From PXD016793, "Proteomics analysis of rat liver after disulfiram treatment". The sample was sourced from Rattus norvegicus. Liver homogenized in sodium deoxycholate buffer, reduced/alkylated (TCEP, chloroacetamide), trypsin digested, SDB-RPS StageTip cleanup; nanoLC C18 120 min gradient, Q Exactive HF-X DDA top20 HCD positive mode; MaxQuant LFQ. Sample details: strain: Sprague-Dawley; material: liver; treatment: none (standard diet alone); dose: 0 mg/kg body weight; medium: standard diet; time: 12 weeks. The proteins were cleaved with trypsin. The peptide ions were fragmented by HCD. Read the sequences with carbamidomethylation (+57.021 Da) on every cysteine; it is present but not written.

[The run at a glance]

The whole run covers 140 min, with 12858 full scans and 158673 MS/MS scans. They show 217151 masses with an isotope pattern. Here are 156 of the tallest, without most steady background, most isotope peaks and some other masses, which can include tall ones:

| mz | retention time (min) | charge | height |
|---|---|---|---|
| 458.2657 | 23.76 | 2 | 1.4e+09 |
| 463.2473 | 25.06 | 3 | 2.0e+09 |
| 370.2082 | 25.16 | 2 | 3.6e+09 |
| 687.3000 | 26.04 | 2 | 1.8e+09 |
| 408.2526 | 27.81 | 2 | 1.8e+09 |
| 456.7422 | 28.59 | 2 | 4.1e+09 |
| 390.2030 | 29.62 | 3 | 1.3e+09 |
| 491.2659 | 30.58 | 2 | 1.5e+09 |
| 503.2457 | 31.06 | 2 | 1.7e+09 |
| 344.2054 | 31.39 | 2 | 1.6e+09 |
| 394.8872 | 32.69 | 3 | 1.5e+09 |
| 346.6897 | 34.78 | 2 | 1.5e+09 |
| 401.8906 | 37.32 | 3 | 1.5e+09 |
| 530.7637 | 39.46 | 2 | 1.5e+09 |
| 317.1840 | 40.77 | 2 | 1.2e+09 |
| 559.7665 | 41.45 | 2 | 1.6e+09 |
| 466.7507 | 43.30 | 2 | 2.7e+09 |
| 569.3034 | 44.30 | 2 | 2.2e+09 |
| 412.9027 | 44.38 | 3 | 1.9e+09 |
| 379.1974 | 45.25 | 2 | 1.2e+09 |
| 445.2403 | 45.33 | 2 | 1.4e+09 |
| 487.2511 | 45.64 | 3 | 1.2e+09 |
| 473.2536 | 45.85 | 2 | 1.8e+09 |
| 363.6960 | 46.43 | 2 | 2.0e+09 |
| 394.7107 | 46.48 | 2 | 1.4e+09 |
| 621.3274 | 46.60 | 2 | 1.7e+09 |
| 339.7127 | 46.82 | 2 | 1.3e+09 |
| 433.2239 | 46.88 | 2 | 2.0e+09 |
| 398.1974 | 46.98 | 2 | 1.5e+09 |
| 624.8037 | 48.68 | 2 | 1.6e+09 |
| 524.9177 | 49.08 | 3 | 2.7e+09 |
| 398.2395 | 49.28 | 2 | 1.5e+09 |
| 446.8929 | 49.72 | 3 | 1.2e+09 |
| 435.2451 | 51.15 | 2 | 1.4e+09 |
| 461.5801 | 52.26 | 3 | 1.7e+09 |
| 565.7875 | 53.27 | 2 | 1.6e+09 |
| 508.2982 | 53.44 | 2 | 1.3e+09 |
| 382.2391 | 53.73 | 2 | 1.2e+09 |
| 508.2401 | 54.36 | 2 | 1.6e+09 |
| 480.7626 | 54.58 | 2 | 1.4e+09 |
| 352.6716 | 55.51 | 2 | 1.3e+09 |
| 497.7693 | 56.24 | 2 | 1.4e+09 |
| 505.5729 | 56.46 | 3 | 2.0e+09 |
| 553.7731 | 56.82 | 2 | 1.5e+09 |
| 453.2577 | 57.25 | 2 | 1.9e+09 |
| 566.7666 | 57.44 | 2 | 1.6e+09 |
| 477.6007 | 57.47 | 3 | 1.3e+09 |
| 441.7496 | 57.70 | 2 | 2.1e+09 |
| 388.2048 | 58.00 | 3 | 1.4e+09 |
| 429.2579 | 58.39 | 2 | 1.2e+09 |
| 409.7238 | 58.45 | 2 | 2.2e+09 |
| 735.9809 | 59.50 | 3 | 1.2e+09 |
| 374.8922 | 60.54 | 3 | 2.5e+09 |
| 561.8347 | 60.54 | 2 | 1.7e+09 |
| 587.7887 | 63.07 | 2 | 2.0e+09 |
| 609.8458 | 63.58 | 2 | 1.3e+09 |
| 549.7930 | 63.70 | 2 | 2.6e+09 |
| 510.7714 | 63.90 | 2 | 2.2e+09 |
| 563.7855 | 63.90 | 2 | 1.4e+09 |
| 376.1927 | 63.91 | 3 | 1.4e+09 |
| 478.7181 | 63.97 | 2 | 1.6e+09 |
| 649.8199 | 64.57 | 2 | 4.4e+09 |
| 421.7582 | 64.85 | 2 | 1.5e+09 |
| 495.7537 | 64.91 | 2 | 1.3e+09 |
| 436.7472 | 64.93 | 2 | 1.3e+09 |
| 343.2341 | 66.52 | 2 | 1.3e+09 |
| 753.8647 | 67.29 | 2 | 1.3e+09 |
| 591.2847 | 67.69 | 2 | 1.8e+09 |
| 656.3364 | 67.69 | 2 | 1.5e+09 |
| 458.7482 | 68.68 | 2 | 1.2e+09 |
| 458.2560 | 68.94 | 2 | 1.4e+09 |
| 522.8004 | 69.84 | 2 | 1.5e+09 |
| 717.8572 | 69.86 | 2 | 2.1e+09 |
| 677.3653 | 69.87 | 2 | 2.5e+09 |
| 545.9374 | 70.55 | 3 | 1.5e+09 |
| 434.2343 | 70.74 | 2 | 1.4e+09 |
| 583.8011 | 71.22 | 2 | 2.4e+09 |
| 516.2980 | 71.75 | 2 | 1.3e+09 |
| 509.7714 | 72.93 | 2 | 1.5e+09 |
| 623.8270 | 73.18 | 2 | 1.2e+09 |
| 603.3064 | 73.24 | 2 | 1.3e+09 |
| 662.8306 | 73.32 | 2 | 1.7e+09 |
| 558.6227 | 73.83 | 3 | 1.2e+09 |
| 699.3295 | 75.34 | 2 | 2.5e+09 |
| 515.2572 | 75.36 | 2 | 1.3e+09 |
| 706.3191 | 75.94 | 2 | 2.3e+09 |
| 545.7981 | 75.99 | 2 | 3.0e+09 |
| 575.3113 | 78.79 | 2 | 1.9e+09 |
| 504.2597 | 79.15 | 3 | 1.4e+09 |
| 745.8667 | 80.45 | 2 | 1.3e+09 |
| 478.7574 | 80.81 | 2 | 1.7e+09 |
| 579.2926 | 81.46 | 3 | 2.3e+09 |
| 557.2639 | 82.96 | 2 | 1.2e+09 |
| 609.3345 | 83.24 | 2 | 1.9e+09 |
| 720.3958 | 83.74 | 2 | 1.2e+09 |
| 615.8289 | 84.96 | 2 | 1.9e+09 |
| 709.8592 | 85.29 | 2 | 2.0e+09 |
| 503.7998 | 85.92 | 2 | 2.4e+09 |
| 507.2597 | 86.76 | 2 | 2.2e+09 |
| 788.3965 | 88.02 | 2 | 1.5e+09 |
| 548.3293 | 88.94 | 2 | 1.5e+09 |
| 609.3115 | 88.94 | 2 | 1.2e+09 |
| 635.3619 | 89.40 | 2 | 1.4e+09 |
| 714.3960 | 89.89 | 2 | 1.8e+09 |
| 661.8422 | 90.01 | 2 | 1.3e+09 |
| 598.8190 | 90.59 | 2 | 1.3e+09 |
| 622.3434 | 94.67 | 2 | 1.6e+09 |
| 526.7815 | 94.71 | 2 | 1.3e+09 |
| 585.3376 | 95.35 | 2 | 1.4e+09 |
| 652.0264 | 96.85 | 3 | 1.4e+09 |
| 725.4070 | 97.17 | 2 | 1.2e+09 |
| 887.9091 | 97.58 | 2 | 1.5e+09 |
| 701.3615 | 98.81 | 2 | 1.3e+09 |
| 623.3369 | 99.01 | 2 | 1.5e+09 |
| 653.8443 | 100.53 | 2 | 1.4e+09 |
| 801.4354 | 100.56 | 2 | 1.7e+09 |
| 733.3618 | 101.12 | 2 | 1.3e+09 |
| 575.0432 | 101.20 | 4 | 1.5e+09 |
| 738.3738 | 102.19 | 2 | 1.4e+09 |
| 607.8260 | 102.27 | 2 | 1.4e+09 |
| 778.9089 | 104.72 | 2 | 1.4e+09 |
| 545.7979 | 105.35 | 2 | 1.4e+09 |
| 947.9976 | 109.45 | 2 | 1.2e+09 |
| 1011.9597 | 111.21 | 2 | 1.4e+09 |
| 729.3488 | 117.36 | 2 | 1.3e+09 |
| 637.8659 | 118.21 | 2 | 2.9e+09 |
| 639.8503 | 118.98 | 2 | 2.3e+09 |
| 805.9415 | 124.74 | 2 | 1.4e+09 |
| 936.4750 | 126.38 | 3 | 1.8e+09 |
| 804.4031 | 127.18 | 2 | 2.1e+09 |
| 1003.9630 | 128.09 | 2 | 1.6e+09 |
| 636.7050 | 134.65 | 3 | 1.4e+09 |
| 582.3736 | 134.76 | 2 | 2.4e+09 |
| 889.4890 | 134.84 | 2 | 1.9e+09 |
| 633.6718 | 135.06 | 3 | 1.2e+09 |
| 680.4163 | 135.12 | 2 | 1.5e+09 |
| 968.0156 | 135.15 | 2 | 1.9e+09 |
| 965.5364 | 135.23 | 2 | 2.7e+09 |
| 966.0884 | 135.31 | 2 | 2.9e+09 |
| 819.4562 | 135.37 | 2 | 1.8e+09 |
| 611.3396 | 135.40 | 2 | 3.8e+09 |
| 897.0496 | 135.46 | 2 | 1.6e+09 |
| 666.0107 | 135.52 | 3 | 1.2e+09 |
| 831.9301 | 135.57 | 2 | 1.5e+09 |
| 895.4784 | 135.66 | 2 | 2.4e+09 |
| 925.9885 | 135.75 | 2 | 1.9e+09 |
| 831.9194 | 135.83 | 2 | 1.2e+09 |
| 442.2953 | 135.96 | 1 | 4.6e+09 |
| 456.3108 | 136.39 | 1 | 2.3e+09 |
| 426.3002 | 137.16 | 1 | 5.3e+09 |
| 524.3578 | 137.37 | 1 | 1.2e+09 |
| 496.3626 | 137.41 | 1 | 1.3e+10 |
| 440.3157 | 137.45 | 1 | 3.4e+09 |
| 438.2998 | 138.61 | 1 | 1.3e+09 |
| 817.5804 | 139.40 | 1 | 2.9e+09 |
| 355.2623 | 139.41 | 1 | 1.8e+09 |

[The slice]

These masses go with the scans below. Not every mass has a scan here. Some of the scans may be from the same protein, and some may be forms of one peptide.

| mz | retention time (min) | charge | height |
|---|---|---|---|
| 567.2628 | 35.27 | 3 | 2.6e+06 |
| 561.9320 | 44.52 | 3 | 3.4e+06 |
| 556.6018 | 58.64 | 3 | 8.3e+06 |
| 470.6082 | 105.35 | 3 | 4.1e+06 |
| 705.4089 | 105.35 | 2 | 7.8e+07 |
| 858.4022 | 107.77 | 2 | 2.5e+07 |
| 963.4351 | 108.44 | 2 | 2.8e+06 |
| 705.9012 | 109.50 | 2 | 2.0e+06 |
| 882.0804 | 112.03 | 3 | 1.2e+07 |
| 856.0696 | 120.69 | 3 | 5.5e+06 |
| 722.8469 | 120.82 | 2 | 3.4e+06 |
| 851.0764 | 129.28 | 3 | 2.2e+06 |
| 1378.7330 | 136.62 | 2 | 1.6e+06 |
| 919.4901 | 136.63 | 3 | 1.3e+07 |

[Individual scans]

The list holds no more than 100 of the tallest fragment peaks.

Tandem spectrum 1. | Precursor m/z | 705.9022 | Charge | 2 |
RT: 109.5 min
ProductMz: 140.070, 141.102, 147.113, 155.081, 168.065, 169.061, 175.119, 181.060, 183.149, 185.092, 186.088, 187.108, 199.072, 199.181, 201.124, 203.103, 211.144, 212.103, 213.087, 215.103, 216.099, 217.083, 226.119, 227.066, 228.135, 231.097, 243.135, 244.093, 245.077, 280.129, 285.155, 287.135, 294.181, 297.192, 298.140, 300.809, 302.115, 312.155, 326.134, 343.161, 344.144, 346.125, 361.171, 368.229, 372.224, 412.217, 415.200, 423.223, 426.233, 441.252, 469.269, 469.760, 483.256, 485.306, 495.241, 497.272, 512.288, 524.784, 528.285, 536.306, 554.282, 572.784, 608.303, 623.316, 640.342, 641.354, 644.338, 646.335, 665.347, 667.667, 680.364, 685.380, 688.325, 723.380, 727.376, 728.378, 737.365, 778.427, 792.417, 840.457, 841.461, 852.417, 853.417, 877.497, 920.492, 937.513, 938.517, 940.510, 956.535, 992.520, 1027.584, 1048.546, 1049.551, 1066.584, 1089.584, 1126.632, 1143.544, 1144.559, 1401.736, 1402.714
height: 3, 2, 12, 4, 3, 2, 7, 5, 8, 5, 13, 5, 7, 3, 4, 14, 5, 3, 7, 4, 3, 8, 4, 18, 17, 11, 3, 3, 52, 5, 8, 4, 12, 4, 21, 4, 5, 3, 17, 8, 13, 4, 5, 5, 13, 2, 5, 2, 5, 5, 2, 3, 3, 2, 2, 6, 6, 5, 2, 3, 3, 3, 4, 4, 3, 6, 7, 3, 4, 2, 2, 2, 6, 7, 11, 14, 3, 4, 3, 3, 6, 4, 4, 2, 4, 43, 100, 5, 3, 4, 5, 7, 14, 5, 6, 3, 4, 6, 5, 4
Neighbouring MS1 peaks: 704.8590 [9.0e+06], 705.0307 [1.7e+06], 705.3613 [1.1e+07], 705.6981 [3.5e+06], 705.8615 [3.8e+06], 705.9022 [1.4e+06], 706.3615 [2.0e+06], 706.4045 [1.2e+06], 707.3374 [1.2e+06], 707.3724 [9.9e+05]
Best hit: ANVVASALAQ[+0.9840]IPQK [very high]
Protein: UDP-glucuronosyltransferase 2B1 (Ugt2b1, P09875)
Peak assignments: 938.517: y9-H2O, 186.088: b2, 372.224: y3, 147.113: y1, 285.155: b3, 1027.584: y10, 469.760: y9-H2O++, 956.535: y9, 1126.632: y11, 485.306: y4, 685.380: y6, 169.061: b2-NH3

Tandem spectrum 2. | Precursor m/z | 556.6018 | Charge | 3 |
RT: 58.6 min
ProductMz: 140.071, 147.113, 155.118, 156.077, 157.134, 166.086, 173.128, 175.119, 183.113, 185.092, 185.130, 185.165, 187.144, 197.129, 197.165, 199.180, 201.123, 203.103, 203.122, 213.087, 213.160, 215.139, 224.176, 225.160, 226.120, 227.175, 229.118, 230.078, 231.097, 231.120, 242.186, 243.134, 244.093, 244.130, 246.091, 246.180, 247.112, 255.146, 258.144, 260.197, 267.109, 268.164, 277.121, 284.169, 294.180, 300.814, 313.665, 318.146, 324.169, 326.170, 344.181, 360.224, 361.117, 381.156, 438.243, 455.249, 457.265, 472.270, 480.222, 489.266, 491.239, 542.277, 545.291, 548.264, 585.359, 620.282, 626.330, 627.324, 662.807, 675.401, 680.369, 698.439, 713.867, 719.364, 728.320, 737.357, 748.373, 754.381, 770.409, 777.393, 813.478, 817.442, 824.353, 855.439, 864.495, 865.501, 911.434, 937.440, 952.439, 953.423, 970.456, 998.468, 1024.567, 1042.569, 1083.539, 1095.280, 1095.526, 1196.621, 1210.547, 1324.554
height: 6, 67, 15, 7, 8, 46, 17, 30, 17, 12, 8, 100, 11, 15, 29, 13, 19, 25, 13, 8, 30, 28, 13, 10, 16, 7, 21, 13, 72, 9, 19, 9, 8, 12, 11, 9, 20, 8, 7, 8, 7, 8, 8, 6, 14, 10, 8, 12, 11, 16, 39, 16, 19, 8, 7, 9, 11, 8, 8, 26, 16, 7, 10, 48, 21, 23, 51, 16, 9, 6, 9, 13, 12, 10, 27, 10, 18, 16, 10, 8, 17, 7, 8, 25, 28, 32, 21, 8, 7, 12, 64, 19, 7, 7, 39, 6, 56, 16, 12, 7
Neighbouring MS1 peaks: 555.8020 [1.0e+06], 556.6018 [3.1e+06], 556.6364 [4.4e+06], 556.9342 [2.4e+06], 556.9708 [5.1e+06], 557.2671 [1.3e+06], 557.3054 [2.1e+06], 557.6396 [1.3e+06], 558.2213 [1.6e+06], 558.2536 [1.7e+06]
Best hit: IVMNDPSYKENAMR [very high]
Protein: UDP-glucuronosyltransferase 2B1 (Ugt2b1, P09875)
Peak assignments: 185.165: a2, 1095.526: y9, 548.264: y9++, 213.160: b2, 175.119: y1, 728.320: y12++, 620.282: y5, 911.434: y7, 361.117: MND internal, 998.468: y8, 748.373: y6, 491.239: y4, 1210.547: y10, 662.807: y11++
Probable co-eluting peptide: VM[+15.9949]ALELGPHK, charge 2, m/z 555.80; its peaks: 147.113: y1, 247.112: b2, 284.169: y2, 318.146: b3, 438.243: y4, 680.369: y6, 864.495: y8

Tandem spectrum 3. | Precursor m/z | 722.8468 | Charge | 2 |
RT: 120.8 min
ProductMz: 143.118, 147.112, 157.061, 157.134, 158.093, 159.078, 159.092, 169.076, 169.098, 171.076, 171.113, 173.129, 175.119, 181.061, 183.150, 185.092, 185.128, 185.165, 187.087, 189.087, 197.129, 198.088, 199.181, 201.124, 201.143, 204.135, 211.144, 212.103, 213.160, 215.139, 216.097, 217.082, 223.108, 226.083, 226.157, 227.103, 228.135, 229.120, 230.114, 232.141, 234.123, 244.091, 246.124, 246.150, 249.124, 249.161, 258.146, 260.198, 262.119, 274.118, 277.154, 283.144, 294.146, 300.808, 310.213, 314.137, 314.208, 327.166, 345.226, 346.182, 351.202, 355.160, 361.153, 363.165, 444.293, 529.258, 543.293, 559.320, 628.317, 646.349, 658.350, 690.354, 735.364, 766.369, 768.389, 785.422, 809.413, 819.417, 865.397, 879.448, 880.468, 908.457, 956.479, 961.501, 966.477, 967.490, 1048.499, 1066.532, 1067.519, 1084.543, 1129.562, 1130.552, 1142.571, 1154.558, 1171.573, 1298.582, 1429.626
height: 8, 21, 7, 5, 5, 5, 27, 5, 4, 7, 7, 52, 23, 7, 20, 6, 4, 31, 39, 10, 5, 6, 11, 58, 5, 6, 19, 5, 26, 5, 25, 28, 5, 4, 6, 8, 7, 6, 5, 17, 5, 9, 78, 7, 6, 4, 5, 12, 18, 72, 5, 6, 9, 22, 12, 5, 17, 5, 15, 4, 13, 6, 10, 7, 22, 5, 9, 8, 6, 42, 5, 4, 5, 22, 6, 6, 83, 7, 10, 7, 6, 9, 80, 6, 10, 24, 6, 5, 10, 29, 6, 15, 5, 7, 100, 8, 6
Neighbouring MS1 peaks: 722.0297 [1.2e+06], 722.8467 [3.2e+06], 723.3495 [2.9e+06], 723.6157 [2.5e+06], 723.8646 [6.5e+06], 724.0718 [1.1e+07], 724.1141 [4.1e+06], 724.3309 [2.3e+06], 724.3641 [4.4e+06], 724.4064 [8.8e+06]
Best hit: SWSQFYSDVLGR [very high]
Protein: UDP-glucuronosyltransferase 2B1 (Ugt2b1, P09875)
Peak assignments: 1171.573: y10, 809.413: y7, 956.479: y8, 246.124: a2, 274.118: b2, 646.349: y6, 185.165: VL-CO internal, 1084.543: y9, 159.092: Imm-W, 213.160: VL internal, 216.097: SQ internal, 175.119: y1, 444.293: y4, 232.141: y2, 345.226: y3, 1067.519: y9-NH3, 361.153: b3, 143.118: LG-CO internal, 559.320: y5, 171.113: LG internal, 1154.558: y10-NH3, 363.165: SQF internal, 198.088: SQ-H2O internal, 1066.532: y9-H2O, 158.093: y1-NH3

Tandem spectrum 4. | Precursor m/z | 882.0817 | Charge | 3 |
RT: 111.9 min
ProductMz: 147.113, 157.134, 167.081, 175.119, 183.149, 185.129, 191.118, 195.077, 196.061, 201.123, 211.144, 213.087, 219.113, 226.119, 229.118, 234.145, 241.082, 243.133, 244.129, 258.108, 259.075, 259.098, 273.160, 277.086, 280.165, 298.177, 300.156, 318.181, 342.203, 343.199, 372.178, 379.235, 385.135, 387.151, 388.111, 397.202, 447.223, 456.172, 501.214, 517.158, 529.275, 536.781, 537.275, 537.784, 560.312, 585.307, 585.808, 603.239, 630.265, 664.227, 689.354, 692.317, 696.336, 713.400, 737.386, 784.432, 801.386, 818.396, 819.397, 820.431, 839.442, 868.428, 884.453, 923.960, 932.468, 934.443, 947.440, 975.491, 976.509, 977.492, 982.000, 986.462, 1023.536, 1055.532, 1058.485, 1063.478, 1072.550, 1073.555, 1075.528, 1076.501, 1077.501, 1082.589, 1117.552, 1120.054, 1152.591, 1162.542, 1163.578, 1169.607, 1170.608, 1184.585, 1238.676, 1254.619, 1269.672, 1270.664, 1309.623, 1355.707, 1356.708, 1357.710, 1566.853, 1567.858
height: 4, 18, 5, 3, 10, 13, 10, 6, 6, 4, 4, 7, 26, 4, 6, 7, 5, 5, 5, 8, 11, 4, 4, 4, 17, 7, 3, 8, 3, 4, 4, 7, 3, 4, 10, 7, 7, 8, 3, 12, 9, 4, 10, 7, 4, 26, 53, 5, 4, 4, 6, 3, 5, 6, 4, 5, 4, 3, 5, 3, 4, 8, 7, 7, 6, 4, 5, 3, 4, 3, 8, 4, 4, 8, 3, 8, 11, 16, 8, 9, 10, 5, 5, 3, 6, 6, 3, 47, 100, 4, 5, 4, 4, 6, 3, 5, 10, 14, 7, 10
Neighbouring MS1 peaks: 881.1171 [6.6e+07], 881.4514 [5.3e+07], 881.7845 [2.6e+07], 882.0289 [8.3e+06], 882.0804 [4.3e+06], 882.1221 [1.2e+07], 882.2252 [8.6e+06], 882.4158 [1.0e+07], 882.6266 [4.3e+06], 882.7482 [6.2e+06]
Best hit: EM[+15.9949]EEFVQSSGEHGVVVFSLGSM[+15.9949]VK [very high]
Protein: UDP-glucuronosyltransferase 2B1 (Ugt2b1, P09875)
Peak assignments: 517.158: b4-H2O, 259.075: b2-H2O, 537.275: y5, 388.111: b3-H2O, 868.428: y17++, 982.000: y19++, 1055.532: y20++, 884.453: y8, 923.960: y18-NH3++, 213.087: b2-CH4SO, 932.468: y18++, 1238.676: y12, 1082.589: y10, 277.086: b2, 737.386: y7, 664.227: b5-H2O, 147.113: y1, 1184.585: y22++, 1023.536: y20-CH4SO++, 1120.054: y21++

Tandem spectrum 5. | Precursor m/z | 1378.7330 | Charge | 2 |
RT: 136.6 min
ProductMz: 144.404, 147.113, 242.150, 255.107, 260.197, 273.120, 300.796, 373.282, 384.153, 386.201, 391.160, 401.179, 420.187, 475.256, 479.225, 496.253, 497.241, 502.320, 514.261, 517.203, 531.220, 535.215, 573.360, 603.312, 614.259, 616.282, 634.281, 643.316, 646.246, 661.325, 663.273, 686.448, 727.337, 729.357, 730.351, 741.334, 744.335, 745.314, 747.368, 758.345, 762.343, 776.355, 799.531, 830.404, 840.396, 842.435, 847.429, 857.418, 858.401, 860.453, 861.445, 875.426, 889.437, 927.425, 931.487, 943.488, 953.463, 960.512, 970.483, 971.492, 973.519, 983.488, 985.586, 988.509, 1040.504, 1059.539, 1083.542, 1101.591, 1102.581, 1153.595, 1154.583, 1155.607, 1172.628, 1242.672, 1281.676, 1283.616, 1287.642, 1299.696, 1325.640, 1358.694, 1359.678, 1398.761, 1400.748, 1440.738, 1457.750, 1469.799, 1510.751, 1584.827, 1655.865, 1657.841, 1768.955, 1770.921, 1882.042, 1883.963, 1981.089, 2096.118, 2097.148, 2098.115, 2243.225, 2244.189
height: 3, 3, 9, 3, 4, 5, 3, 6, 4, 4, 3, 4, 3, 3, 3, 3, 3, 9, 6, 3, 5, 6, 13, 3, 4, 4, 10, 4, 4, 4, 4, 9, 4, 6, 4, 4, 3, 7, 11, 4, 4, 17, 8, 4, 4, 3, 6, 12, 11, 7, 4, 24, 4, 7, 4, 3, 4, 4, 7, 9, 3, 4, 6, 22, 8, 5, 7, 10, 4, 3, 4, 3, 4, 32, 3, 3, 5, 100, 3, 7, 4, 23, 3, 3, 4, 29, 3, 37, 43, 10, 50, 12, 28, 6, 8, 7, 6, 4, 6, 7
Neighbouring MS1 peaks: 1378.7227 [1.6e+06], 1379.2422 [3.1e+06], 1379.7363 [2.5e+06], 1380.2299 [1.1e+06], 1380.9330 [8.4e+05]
Best hit: LQGSQFDVILADAVGPCGELLAELLK [very high]
Protein: UDP-glucuronosyltransferase 2B1 (Ugt2b1, P09875)
Peak assignments: 1299.696: y12, 1768.955: y17, 1655.865: y16, 1584.827: y15, 1242.672: y11, 1469.799: y14, 1882.042: y18, 875.426: b8, 1398.761: y13, 988.509: b9, 776.355: b7, 573.360: y5, 857.418: b8-H2O, 858.401: b8-NH3, 1101.591: b10, 242.150: b2, 502.320: y4, 971.492: b9-NH3, 686.448: y6, 1981.089: y19, 799.531: y7, 2096.118: y20, 1358.694: b13, 985.586: y9, 847.429: a8, 514.261: b5, 373.282: y3, 1287.642: b12, 273.120: QGS internal, 1172.628: b11, 661.325: b6, 1457.750: b14, 758.345: b7-H2O, 260.197: y2, 643.316: b6-H2O, 401.179: QGSQ internal, 386.201: b4, 960.512: a9, 1281.676: y12-H2O, 497.241: b5-NH3, 475.256: FDVI internal, 147.113: y1, 1155.607: b11-NH3, 420.187: GSQF internal, 1440.738: b14-NH3, 255.107: QGS-H2O internal, 391.160: QFD internal, 496.253: b5-H2O

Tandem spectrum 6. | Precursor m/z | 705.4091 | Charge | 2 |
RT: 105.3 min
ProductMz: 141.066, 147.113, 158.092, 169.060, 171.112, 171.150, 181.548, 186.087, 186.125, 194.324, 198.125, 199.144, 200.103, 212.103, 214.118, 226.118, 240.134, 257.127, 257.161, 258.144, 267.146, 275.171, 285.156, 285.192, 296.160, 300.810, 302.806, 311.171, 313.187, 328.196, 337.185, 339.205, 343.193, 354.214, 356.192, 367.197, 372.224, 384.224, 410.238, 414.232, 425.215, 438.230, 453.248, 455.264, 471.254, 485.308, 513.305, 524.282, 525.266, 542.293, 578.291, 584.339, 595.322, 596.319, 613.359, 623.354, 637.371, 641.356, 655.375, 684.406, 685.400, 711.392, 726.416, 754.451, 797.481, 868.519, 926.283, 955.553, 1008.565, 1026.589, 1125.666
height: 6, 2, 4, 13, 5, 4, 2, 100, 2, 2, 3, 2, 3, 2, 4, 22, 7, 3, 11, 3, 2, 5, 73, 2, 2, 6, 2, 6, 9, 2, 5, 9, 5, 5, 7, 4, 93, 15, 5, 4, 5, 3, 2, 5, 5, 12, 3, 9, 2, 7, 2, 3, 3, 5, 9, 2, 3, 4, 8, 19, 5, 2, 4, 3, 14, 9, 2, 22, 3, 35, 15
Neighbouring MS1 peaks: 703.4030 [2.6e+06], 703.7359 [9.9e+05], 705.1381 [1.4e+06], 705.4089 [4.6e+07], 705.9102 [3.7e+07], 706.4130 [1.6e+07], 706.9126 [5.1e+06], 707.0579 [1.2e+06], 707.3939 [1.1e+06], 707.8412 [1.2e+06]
Relative to scan 1, this peptide measures about 0.99 Da lighter. The peaks in common include that scan's b2, b3, y1, y3 and y4. Shifted by that mass: scan 1's y6 to 684.406, y9 to 955.553, y10 to 1026.589, y11 to 1125.666.
Best hit: ANVVASALAQIPQK [very high]
Protein: UDP-glucuronosyltransferase 2B1 (Ugt2b1, P09875)
Peak assignments: 186.087: b2, 372.224: y3, 285.156: b3, 1026.589: y10, 955.553: y9, 226.118: PQ internal, 684.406: y6, 1125.666: y11, 384.224: b4, 797.481: y7, 169.060: b2-NH3, 485.308: y4, 257.161: a3, 613.359: y5, 313.187: NVV internal, 339.205: QIP internal, 868.519: y8, 524.282: b6-H2O, 542.293: b6, 410.238: AQIP internal, 455.264: b5, 171.112: VA internal, 354.214: y3-H2O, 275.171: y2, 171.150: VV-CO internal, 726.416: b8, 367.197: b4-NH3, 158.092: a2, 214.118: NV internal, 438.230: b5-NH3, 1008.565: y10-H2O, 198.125: PQ-CO internal, 595.322: b7-H2O, 200.103: AQ internal, 258.144: y2-NH3, 525.266: b6-NH3, 199.144: VV internal, 186.125: NV-CO internal, 147.113: y1, 267.146: b3-H2O

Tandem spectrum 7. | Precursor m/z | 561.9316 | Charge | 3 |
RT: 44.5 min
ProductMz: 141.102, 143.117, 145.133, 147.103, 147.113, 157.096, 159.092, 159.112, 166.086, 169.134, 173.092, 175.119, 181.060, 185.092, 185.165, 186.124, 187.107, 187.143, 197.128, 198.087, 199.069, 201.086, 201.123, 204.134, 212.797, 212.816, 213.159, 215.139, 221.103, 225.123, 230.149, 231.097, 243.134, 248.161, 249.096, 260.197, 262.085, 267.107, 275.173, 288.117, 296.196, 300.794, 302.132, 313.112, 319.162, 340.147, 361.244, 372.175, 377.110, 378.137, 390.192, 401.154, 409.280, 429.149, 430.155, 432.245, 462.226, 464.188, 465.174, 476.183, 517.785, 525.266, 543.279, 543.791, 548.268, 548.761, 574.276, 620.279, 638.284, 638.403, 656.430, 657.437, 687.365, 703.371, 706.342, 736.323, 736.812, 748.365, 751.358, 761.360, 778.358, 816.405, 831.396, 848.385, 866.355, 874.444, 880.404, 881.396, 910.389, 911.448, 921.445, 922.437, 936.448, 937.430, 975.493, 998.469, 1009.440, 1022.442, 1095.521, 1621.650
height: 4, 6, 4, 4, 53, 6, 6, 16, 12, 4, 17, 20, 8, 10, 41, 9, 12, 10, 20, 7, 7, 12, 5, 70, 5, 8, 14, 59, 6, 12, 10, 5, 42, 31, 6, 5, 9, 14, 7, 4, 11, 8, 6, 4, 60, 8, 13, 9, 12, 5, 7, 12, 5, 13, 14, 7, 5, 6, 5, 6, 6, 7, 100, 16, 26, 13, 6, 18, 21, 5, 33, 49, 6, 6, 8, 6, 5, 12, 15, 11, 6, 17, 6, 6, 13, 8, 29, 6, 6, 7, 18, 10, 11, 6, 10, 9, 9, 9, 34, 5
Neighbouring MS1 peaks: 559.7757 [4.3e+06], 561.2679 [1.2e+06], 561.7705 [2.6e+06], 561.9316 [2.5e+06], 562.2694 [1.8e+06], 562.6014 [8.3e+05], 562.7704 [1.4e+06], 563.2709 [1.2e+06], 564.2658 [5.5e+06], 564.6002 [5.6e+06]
Against scan 2, the neutral mass is about 15.99 Da heavier. Recurring here: that scan's b2, y1, y5, y6, y7, y8, y9 and y9++. Moved by the same mass, divided by the ion's charge: that scan's y12++ to 736.323.
Best hit: IVM[+15.9949]NDPSYKENAMR [high]
Protein: UDP-glucuronosyltransferase 2B1 (Ugt2b1, P09875)
Peak assignments: 185.165: a2, 1095.521: y9, 548.268: y9++, 175.119: y1, 620.279: y5, 213.159: b2, 748.365: y6, 296.196: b3-CH4SO, 998.469: y8, 525.266: b5-CH4SO, 911.448: y7, 736.323: y12++, 302.132: y5-NH3++

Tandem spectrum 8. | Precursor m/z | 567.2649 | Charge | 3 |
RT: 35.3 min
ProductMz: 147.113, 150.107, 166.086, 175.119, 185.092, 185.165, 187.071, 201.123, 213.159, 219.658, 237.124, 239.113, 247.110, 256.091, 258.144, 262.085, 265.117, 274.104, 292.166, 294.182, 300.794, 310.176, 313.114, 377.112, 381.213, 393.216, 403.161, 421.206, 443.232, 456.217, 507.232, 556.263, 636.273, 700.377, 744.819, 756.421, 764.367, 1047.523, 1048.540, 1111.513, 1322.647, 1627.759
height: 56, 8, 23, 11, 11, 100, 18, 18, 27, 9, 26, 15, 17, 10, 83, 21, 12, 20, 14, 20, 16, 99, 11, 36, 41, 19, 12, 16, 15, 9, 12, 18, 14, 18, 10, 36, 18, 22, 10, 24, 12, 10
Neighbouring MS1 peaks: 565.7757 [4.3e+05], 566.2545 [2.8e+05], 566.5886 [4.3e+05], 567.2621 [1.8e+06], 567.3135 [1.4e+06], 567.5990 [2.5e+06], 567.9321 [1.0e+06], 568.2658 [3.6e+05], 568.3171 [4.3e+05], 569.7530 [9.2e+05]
Relative to scan 7, this peptide measures about 16.00 Da heavier. The peaks in common include scan 7's b2 and y1. Shifted by that mass, divided by the ion's charge: scan 7's y5 to 636.273, y6 to 764.367, y9 to 1111.513, y9++ to 556.263.
Best hit: IVM[+15.9949]NDPSYKENAM[+15.9949]R [high]
Protein: UDP-glucuronosyltransferase 2B1 (Ugt2b1, P09875)
Peak assignments: 185.165: a2, 377.112: M[+15.9949]ND internal, 213.159: b2, 1111.513: y9, 1047.523: y9-CH4SO, 556.263: y9++, 764.367: y6, 421.206: YKE internal, 443.232: y4-CH4SO, 636.273: y5, 507.232: y4, 175.119: y1

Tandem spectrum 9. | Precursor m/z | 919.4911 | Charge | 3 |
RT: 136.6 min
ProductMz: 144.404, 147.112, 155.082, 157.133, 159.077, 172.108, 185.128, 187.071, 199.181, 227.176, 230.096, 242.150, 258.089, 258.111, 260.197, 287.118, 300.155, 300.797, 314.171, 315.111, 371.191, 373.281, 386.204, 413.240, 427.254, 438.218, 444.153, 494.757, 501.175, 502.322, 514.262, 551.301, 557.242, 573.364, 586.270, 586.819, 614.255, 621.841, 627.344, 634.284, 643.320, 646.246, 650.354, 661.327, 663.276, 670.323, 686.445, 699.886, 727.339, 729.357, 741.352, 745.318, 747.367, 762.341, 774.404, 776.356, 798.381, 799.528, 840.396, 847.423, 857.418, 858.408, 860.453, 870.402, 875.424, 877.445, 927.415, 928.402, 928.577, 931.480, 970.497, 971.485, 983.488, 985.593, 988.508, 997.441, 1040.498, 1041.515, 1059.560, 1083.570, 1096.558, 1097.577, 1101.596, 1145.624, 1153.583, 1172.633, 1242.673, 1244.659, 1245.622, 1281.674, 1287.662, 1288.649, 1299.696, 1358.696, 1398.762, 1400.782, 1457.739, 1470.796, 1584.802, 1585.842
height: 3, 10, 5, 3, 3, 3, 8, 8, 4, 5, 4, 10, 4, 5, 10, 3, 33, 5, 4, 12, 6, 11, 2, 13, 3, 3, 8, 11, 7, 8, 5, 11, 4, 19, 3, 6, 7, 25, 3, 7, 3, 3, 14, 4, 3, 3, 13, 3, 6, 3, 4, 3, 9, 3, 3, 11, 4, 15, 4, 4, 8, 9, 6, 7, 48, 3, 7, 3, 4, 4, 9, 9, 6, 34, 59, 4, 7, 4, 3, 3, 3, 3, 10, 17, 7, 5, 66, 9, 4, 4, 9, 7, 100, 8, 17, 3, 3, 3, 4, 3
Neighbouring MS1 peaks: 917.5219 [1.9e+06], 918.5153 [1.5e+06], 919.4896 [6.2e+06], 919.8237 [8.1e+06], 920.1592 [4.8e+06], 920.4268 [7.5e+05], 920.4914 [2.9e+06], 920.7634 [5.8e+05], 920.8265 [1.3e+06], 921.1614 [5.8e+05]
The same neutral mass as scan 5, at another charge and at about the same time. The peaks in common include that scan's y4, y5, y6, y7, y9, y11, y12 and y13.
Best hit: LQGSQFDVILADAVGPCGELLAELLK [very high]
Protein: UDP-glucuronosyltransferase 2B1 (Ugt2b1, P09875)
Peak assignments: 1299.696: y12, 1242.673: y11, 988.508: b9, 875.424: b8, 985.593: y9, 300.155: LAD internal, 621.841: y11++, 573.364: y5, 1145.624: y10, 1398.762: y13, 799.528: y7, 650.354: y12++, 413.240: ILAD internal, 686.445: y6, 315.111: GPC internal, 776.356: b7, 373.281: y3, 147.112: y1, 242.150: b2, 1101.596: b10, 260.197: y2, 1287.662: b12, 970.497: b9-H2O, 971.485: b9-NH3, 858.408: b8-NH3, 502.322: y4, 185.128: LA internal, 444.153: PCGE internal, 1358.696: b13, 187.071: AD internal, 857.418: b8-H2O, 371.191: LADA internal, 1172.633: b11, 514.262: b5, 227.176: IL internal, 258.111: ADA internal, 155.082: GP internal, 258.089: PC internal, 928.577: y8, 314.171: LAE internal, 199.181: IL-CO internal, 557.242: PCGEL internal, 230.096: PC-CO internal, 661.327: b6, 1281.674: y12-H2O, 670.323: PCGELL internal, 427.254: ELLA internal, 157.133: LA-CO internal, 159.077: AD-CO internal, 643.320: b6-H2O, 699.886: y13++, 386.204: b4

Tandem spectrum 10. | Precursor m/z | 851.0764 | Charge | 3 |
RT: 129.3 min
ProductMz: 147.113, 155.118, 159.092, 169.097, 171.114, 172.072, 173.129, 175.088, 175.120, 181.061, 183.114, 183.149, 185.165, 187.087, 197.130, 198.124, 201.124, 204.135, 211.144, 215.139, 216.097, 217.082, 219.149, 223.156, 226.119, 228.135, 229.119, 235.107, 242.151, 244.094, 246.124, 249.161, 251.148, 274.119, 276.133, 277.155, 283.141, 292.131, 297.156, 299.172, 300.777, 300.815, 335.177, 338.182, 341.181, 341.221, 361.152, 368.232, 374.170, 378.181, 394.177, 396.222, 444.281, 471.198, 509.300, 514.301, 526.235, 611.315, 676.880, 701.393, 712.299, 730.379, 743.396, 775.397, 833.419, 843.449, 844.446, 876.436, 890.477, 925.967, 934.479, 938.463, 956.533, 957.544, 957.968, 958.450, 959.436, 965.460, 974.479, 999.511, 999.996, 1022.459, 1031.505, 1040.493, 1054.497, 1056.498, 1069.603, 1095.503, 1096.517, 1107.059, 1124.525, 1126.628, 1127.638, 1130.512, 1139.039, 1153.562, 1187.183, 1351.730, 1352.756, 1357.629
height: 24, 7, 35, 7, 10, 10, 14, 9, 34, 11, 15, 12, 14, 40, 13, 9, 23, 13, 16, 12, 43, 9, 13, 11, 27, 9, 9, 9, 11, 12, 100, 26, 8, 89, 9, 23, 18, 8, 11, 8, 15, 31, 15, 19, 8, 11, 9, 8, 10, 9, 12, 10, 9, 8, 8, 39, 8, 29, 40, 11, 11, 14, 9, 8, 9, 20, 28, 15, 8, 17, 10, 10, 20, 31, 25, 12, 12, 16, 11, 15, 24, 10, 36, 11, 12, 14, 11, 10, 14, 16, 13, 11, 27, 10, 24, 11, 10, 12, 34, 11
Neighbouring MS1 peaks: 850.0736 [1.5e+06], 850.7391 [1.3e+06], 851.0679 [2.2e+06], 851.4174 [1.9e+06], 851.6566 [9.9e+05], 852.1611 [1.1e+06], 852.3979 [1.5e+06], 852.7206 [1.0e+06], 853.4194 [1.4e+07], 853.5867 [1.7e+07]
Best hit: SWSQFYSDVLGRPTTLTEM[+15.9949]MGK via the M+1 peak [high]; SWSQFYSDVLGRPTTLTEMM[+15.9949]GK via the M+1 peak [very low]
Protein: UDP-glucuronosyltransferase 2B1 (Ugt2b1, P09875)
Peak assignments for the first candidate: 246.124: a2, 274.119: b2, 1031.505: y18++, 159.092: Imm-W, 957.968: y17++, 147.113: y1, 1139.039: y20++, 925.967: y17-CH4SO++, 876.436: y16++, 335.177: y3, 1124.525: y10, 204.135: y2, 712.299: y6, 361.152: b3, 471.198: b4-H2O, 775.397: y14++

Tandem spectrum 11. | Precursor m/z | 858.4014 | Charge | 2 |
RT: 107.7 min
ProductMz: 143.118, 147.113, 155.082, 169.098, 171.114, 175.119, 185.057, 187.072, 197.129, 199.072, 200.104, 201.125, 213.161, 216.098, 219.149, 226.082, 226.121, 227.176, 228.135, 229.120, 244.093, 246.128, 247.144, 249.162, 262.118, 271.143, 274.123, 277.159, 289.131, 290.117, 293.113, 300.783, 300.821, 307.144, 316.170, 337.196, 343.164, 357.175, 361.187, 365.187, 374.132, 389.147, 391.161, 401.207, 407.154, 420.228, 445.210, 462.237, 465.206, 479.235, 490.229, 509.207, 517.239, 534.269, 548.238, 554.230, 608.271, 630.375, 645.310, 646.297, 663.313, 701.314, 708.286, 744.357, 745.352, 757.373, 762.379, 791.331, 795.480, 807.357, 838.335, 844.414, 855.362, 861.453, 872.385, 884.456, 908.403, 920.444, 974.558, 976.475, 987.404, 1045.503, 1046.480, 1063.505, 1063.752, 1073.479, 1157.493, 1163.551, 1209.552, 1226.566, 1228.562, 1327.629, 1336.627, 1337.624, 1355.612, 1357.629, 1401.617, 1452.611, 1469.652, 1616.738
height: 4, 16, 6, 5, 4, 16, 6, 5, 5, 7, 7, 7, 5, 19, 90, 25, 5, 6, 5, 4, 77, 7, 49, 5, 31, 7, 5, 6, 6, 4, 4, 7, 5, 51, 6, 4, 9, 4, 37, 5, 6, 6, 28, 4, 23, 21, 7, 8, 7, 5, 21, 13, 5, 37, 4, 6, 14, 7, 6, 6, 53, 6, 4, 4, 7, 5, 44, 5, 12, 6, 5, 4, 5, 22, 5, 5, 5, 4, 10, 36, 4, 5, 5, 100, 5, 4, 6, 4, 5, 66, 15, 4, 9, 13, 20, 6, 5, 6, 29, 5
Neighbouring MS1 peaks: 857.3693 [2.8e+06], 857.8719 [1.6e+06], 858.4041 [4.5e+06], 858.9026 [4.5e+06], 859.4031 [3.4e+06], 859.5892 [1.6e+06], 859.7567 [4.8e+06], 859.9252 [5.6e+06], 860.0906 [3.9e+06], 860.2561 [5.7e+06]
Best hit: VFNEYSDVVENLCK [very high]
Protein: UDP-glucuronosyltransferase 2B1 (Ugt2b1, P09875)
Peak assignments: 1063.505: y9, 219.149: a2, 244.093: NE internal, 1226.566: y10, 663.313: y5, 307.144: y2, 247.144: b2, 762.379: y6, 361.187: b3, 534.269: y4, 976.475: y8, 262.118: FN internal, 1469.652: y12, 391.161: FNE internal, 226.082: NE-H2O internal, 407.154: NEY internal, 861.453: y7, 490.229: b4, 420.228: y3, 1355.612: y11, 216.098: NE-CO internal, 147.113: y1, 462.237: a4, 246.128: LC-CO internal, 745.352: y6-NH3, 201.125: VE-CO internal, 289.131: y2-H2O, 389.147: NEY-H2O internal, 1209.552: y10-NH3, 1046.480: y9-NH3, 274.123: LC internal, 1045.503: y9-H2O, 1616.738: y13, 517.239: y4-NH3, 228.135: NL internal, 844.414: y7-NH3, 229.120: VE internal, 357.175: ENL internal, 290.117: y2-NH3, 293.113: EY internal

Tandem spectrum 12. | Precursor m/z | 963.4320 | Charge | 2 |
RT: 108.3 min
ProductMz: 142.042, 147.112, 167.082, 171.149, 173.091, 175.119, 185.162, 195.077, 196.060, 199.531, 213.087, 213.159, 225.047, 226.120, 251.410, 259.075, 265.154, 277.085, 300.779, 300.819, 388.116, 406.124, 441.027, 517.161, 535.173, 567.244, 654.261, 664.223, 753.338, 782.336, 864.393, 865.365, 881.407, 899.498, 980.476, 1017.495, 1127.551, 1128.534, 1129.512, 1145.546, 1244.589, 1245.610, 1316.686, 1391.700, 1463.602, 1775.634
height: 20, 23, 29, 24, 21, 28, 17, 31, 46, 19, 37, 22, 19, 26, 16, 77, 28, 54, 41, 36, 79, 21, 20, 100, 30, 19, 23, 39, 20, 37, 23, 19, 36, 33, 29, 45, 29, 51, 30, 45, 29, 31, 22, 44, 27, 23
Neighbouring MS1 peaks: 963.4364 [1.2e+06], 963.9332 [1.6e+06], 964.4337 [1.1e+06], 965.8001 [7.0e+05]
Best hit: EM[+15.9949]EEFVQSSGEHGVVVF [high]
Protein: UDP-glucuronosyltransferase 2B1 (Ugt2b1, P09875)
Peak assignments: 517.161: b4-H2O, 388.116: b3-H2O, 259.075: b2-H2O, 277.085: b2, 1128.534: y11-NH3, 1017.495: y10, 1145.546: y11, 1391.700: y13, 664.223: b5-H2O, 213.087: b2-CH4SO, 535.173: b4, 1127.551: y11-H2O, 265.154: y2, 1463.602: b13, 406.124: b3

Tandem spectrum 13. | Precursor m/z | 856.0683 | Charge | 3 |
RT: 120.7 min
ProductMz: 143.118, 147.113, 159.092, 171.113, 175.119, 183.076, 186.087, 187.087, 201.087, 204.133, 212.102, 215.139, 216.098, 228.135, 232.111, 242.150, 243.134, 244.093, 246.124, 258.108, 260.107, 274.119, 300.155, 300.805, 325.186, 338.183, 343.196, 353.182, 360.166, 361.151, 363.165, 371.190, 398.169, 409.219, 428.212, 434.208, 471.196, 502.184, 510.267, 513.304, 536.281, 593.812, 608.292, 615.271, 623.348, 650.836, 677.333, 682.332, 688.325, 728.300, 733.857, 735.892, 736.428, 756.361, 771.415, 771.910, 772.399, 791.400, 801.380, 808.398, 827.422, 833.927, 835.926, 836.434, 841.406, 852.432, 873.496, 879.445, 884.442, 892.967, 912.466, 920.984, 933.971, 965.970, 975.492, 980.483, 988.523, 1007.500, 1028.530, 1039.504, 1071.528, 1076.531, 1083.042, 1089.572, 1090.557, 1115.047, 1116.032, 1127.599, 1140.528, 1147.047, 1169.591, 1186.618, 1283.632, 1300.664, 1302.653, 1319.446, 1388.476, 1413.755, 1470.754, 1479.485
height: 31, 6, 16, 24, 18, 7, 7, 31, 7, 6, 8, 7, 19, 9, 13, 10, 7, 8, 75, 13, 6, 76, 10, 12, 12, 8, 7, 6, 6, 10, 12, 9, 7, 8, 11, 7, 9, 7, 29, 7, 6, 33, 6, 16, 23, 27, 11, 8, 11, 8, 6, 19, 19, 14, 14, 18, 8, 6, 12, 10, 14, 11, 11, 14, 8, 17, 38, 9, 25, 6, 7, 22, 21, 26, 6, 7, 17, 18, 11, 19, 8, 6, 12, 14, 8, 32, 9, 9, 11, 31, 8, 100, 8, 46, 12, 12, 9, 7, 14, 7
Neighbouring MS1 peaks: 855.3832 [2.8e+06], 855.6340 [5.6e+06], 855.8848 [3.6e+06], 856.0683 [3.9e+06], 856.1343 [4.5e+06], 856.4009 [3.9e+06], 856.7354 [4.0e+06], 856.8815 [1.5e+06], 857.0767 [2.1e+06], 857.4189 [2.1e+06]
Best hit: SWSQFYSDVLGRPTTLTEM[+15.9949]M[+15.9949]GK [very high]
Protein: UDP-glucuronosyltransferase 2B1 (Ugt2b1, P09875)
Peak assignments: 274.119: b2, 246.124: a2, 1115.047: y20-CH4SO++, 1147.047: y20++, 965.970: y17++, 884.442: y16++, 933.971: y17-CH4SO++, 1039.504: y18++, 1007.500: y18-CH4SO++, 852.432: y16-CH4SO++, 159.092: Imm-W, 363.165: SQF internal, 677.333: y12++, 1140.528: y10, 361.151: b3, 300.155: PTT internal, 471.196: b4-H2O, 728.300: y6, 398.169: FYS internal, 434.208: y4-CH4SO, 147.113: y1, 204.133: y2, 1076.531: y10-CH4SO

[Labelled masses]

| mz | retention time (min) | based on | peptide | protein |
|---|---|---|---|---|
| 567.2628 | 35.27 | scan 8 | IVM[+15.9949]NDPSYKENAM[+15.9949]R | Ugt2b1 |
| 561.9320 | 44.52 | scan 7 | IVM[+15.9949]NDPSYKENAMR | Ugt2b1 |
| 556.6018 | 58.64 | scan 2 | IVMNDPSYKENAMR | Ugt2b1 |
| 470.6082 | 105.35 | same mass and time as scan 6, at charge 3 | ANVVASALAQIPQK | Ugt2b1 |
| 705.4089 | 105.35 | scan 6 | ANVVASALAQIPQK | Ugt2b1 |
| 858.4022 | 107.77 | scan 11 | VFNEYSDVVENLCK | Ugt2b1 |
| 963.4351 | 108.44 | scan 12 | EM[+15.9949]EEFVQSSGEHGVVVF | Ugt2b1 |
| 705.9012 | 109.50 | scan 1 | ANVVASALAQ[+0.9840]IPQK | Ugt2b1 |
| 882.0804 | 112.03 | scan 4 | EM[+15.9949]EEFVQSSGEHGVVVFSLGSM[+15.9949]VK | Ugt2b1 |
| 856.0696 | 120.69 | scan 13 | SWSQFYSDVLGRPTTLTEM[+15.9949]M[+15.9949]GK | Ugt2b1 |
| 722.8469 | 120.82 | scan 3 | SWSQFYSDVLGR | Ugt2b1 |
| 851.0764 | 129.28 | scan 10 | SWSQFYSDVLGRPTTLTEM[+15.9949]MGK via the M+1 peak (site uncertain) | Ugt2b1 |
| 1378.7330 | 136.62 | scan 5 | LQGSQFDVILADAVGPCGELLAELLK | Ugt2b1 |
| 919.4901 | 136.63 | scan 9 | LQGSQFDVILADAVGPCGELLAELLK | Ugt2b1 |

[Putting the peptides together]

- Scans 1, 2, 3, 4, 5, 6, 7, 8, 9, 10, 11, 12 and 13: 8 peptides of UDP-glucuronosyltransferase 2B1 (Ugt2b1, P09875). These scans cover residues 116-129, 141-166, 232-253, 292-315, 322-335 and 432-445 of its 529 residues.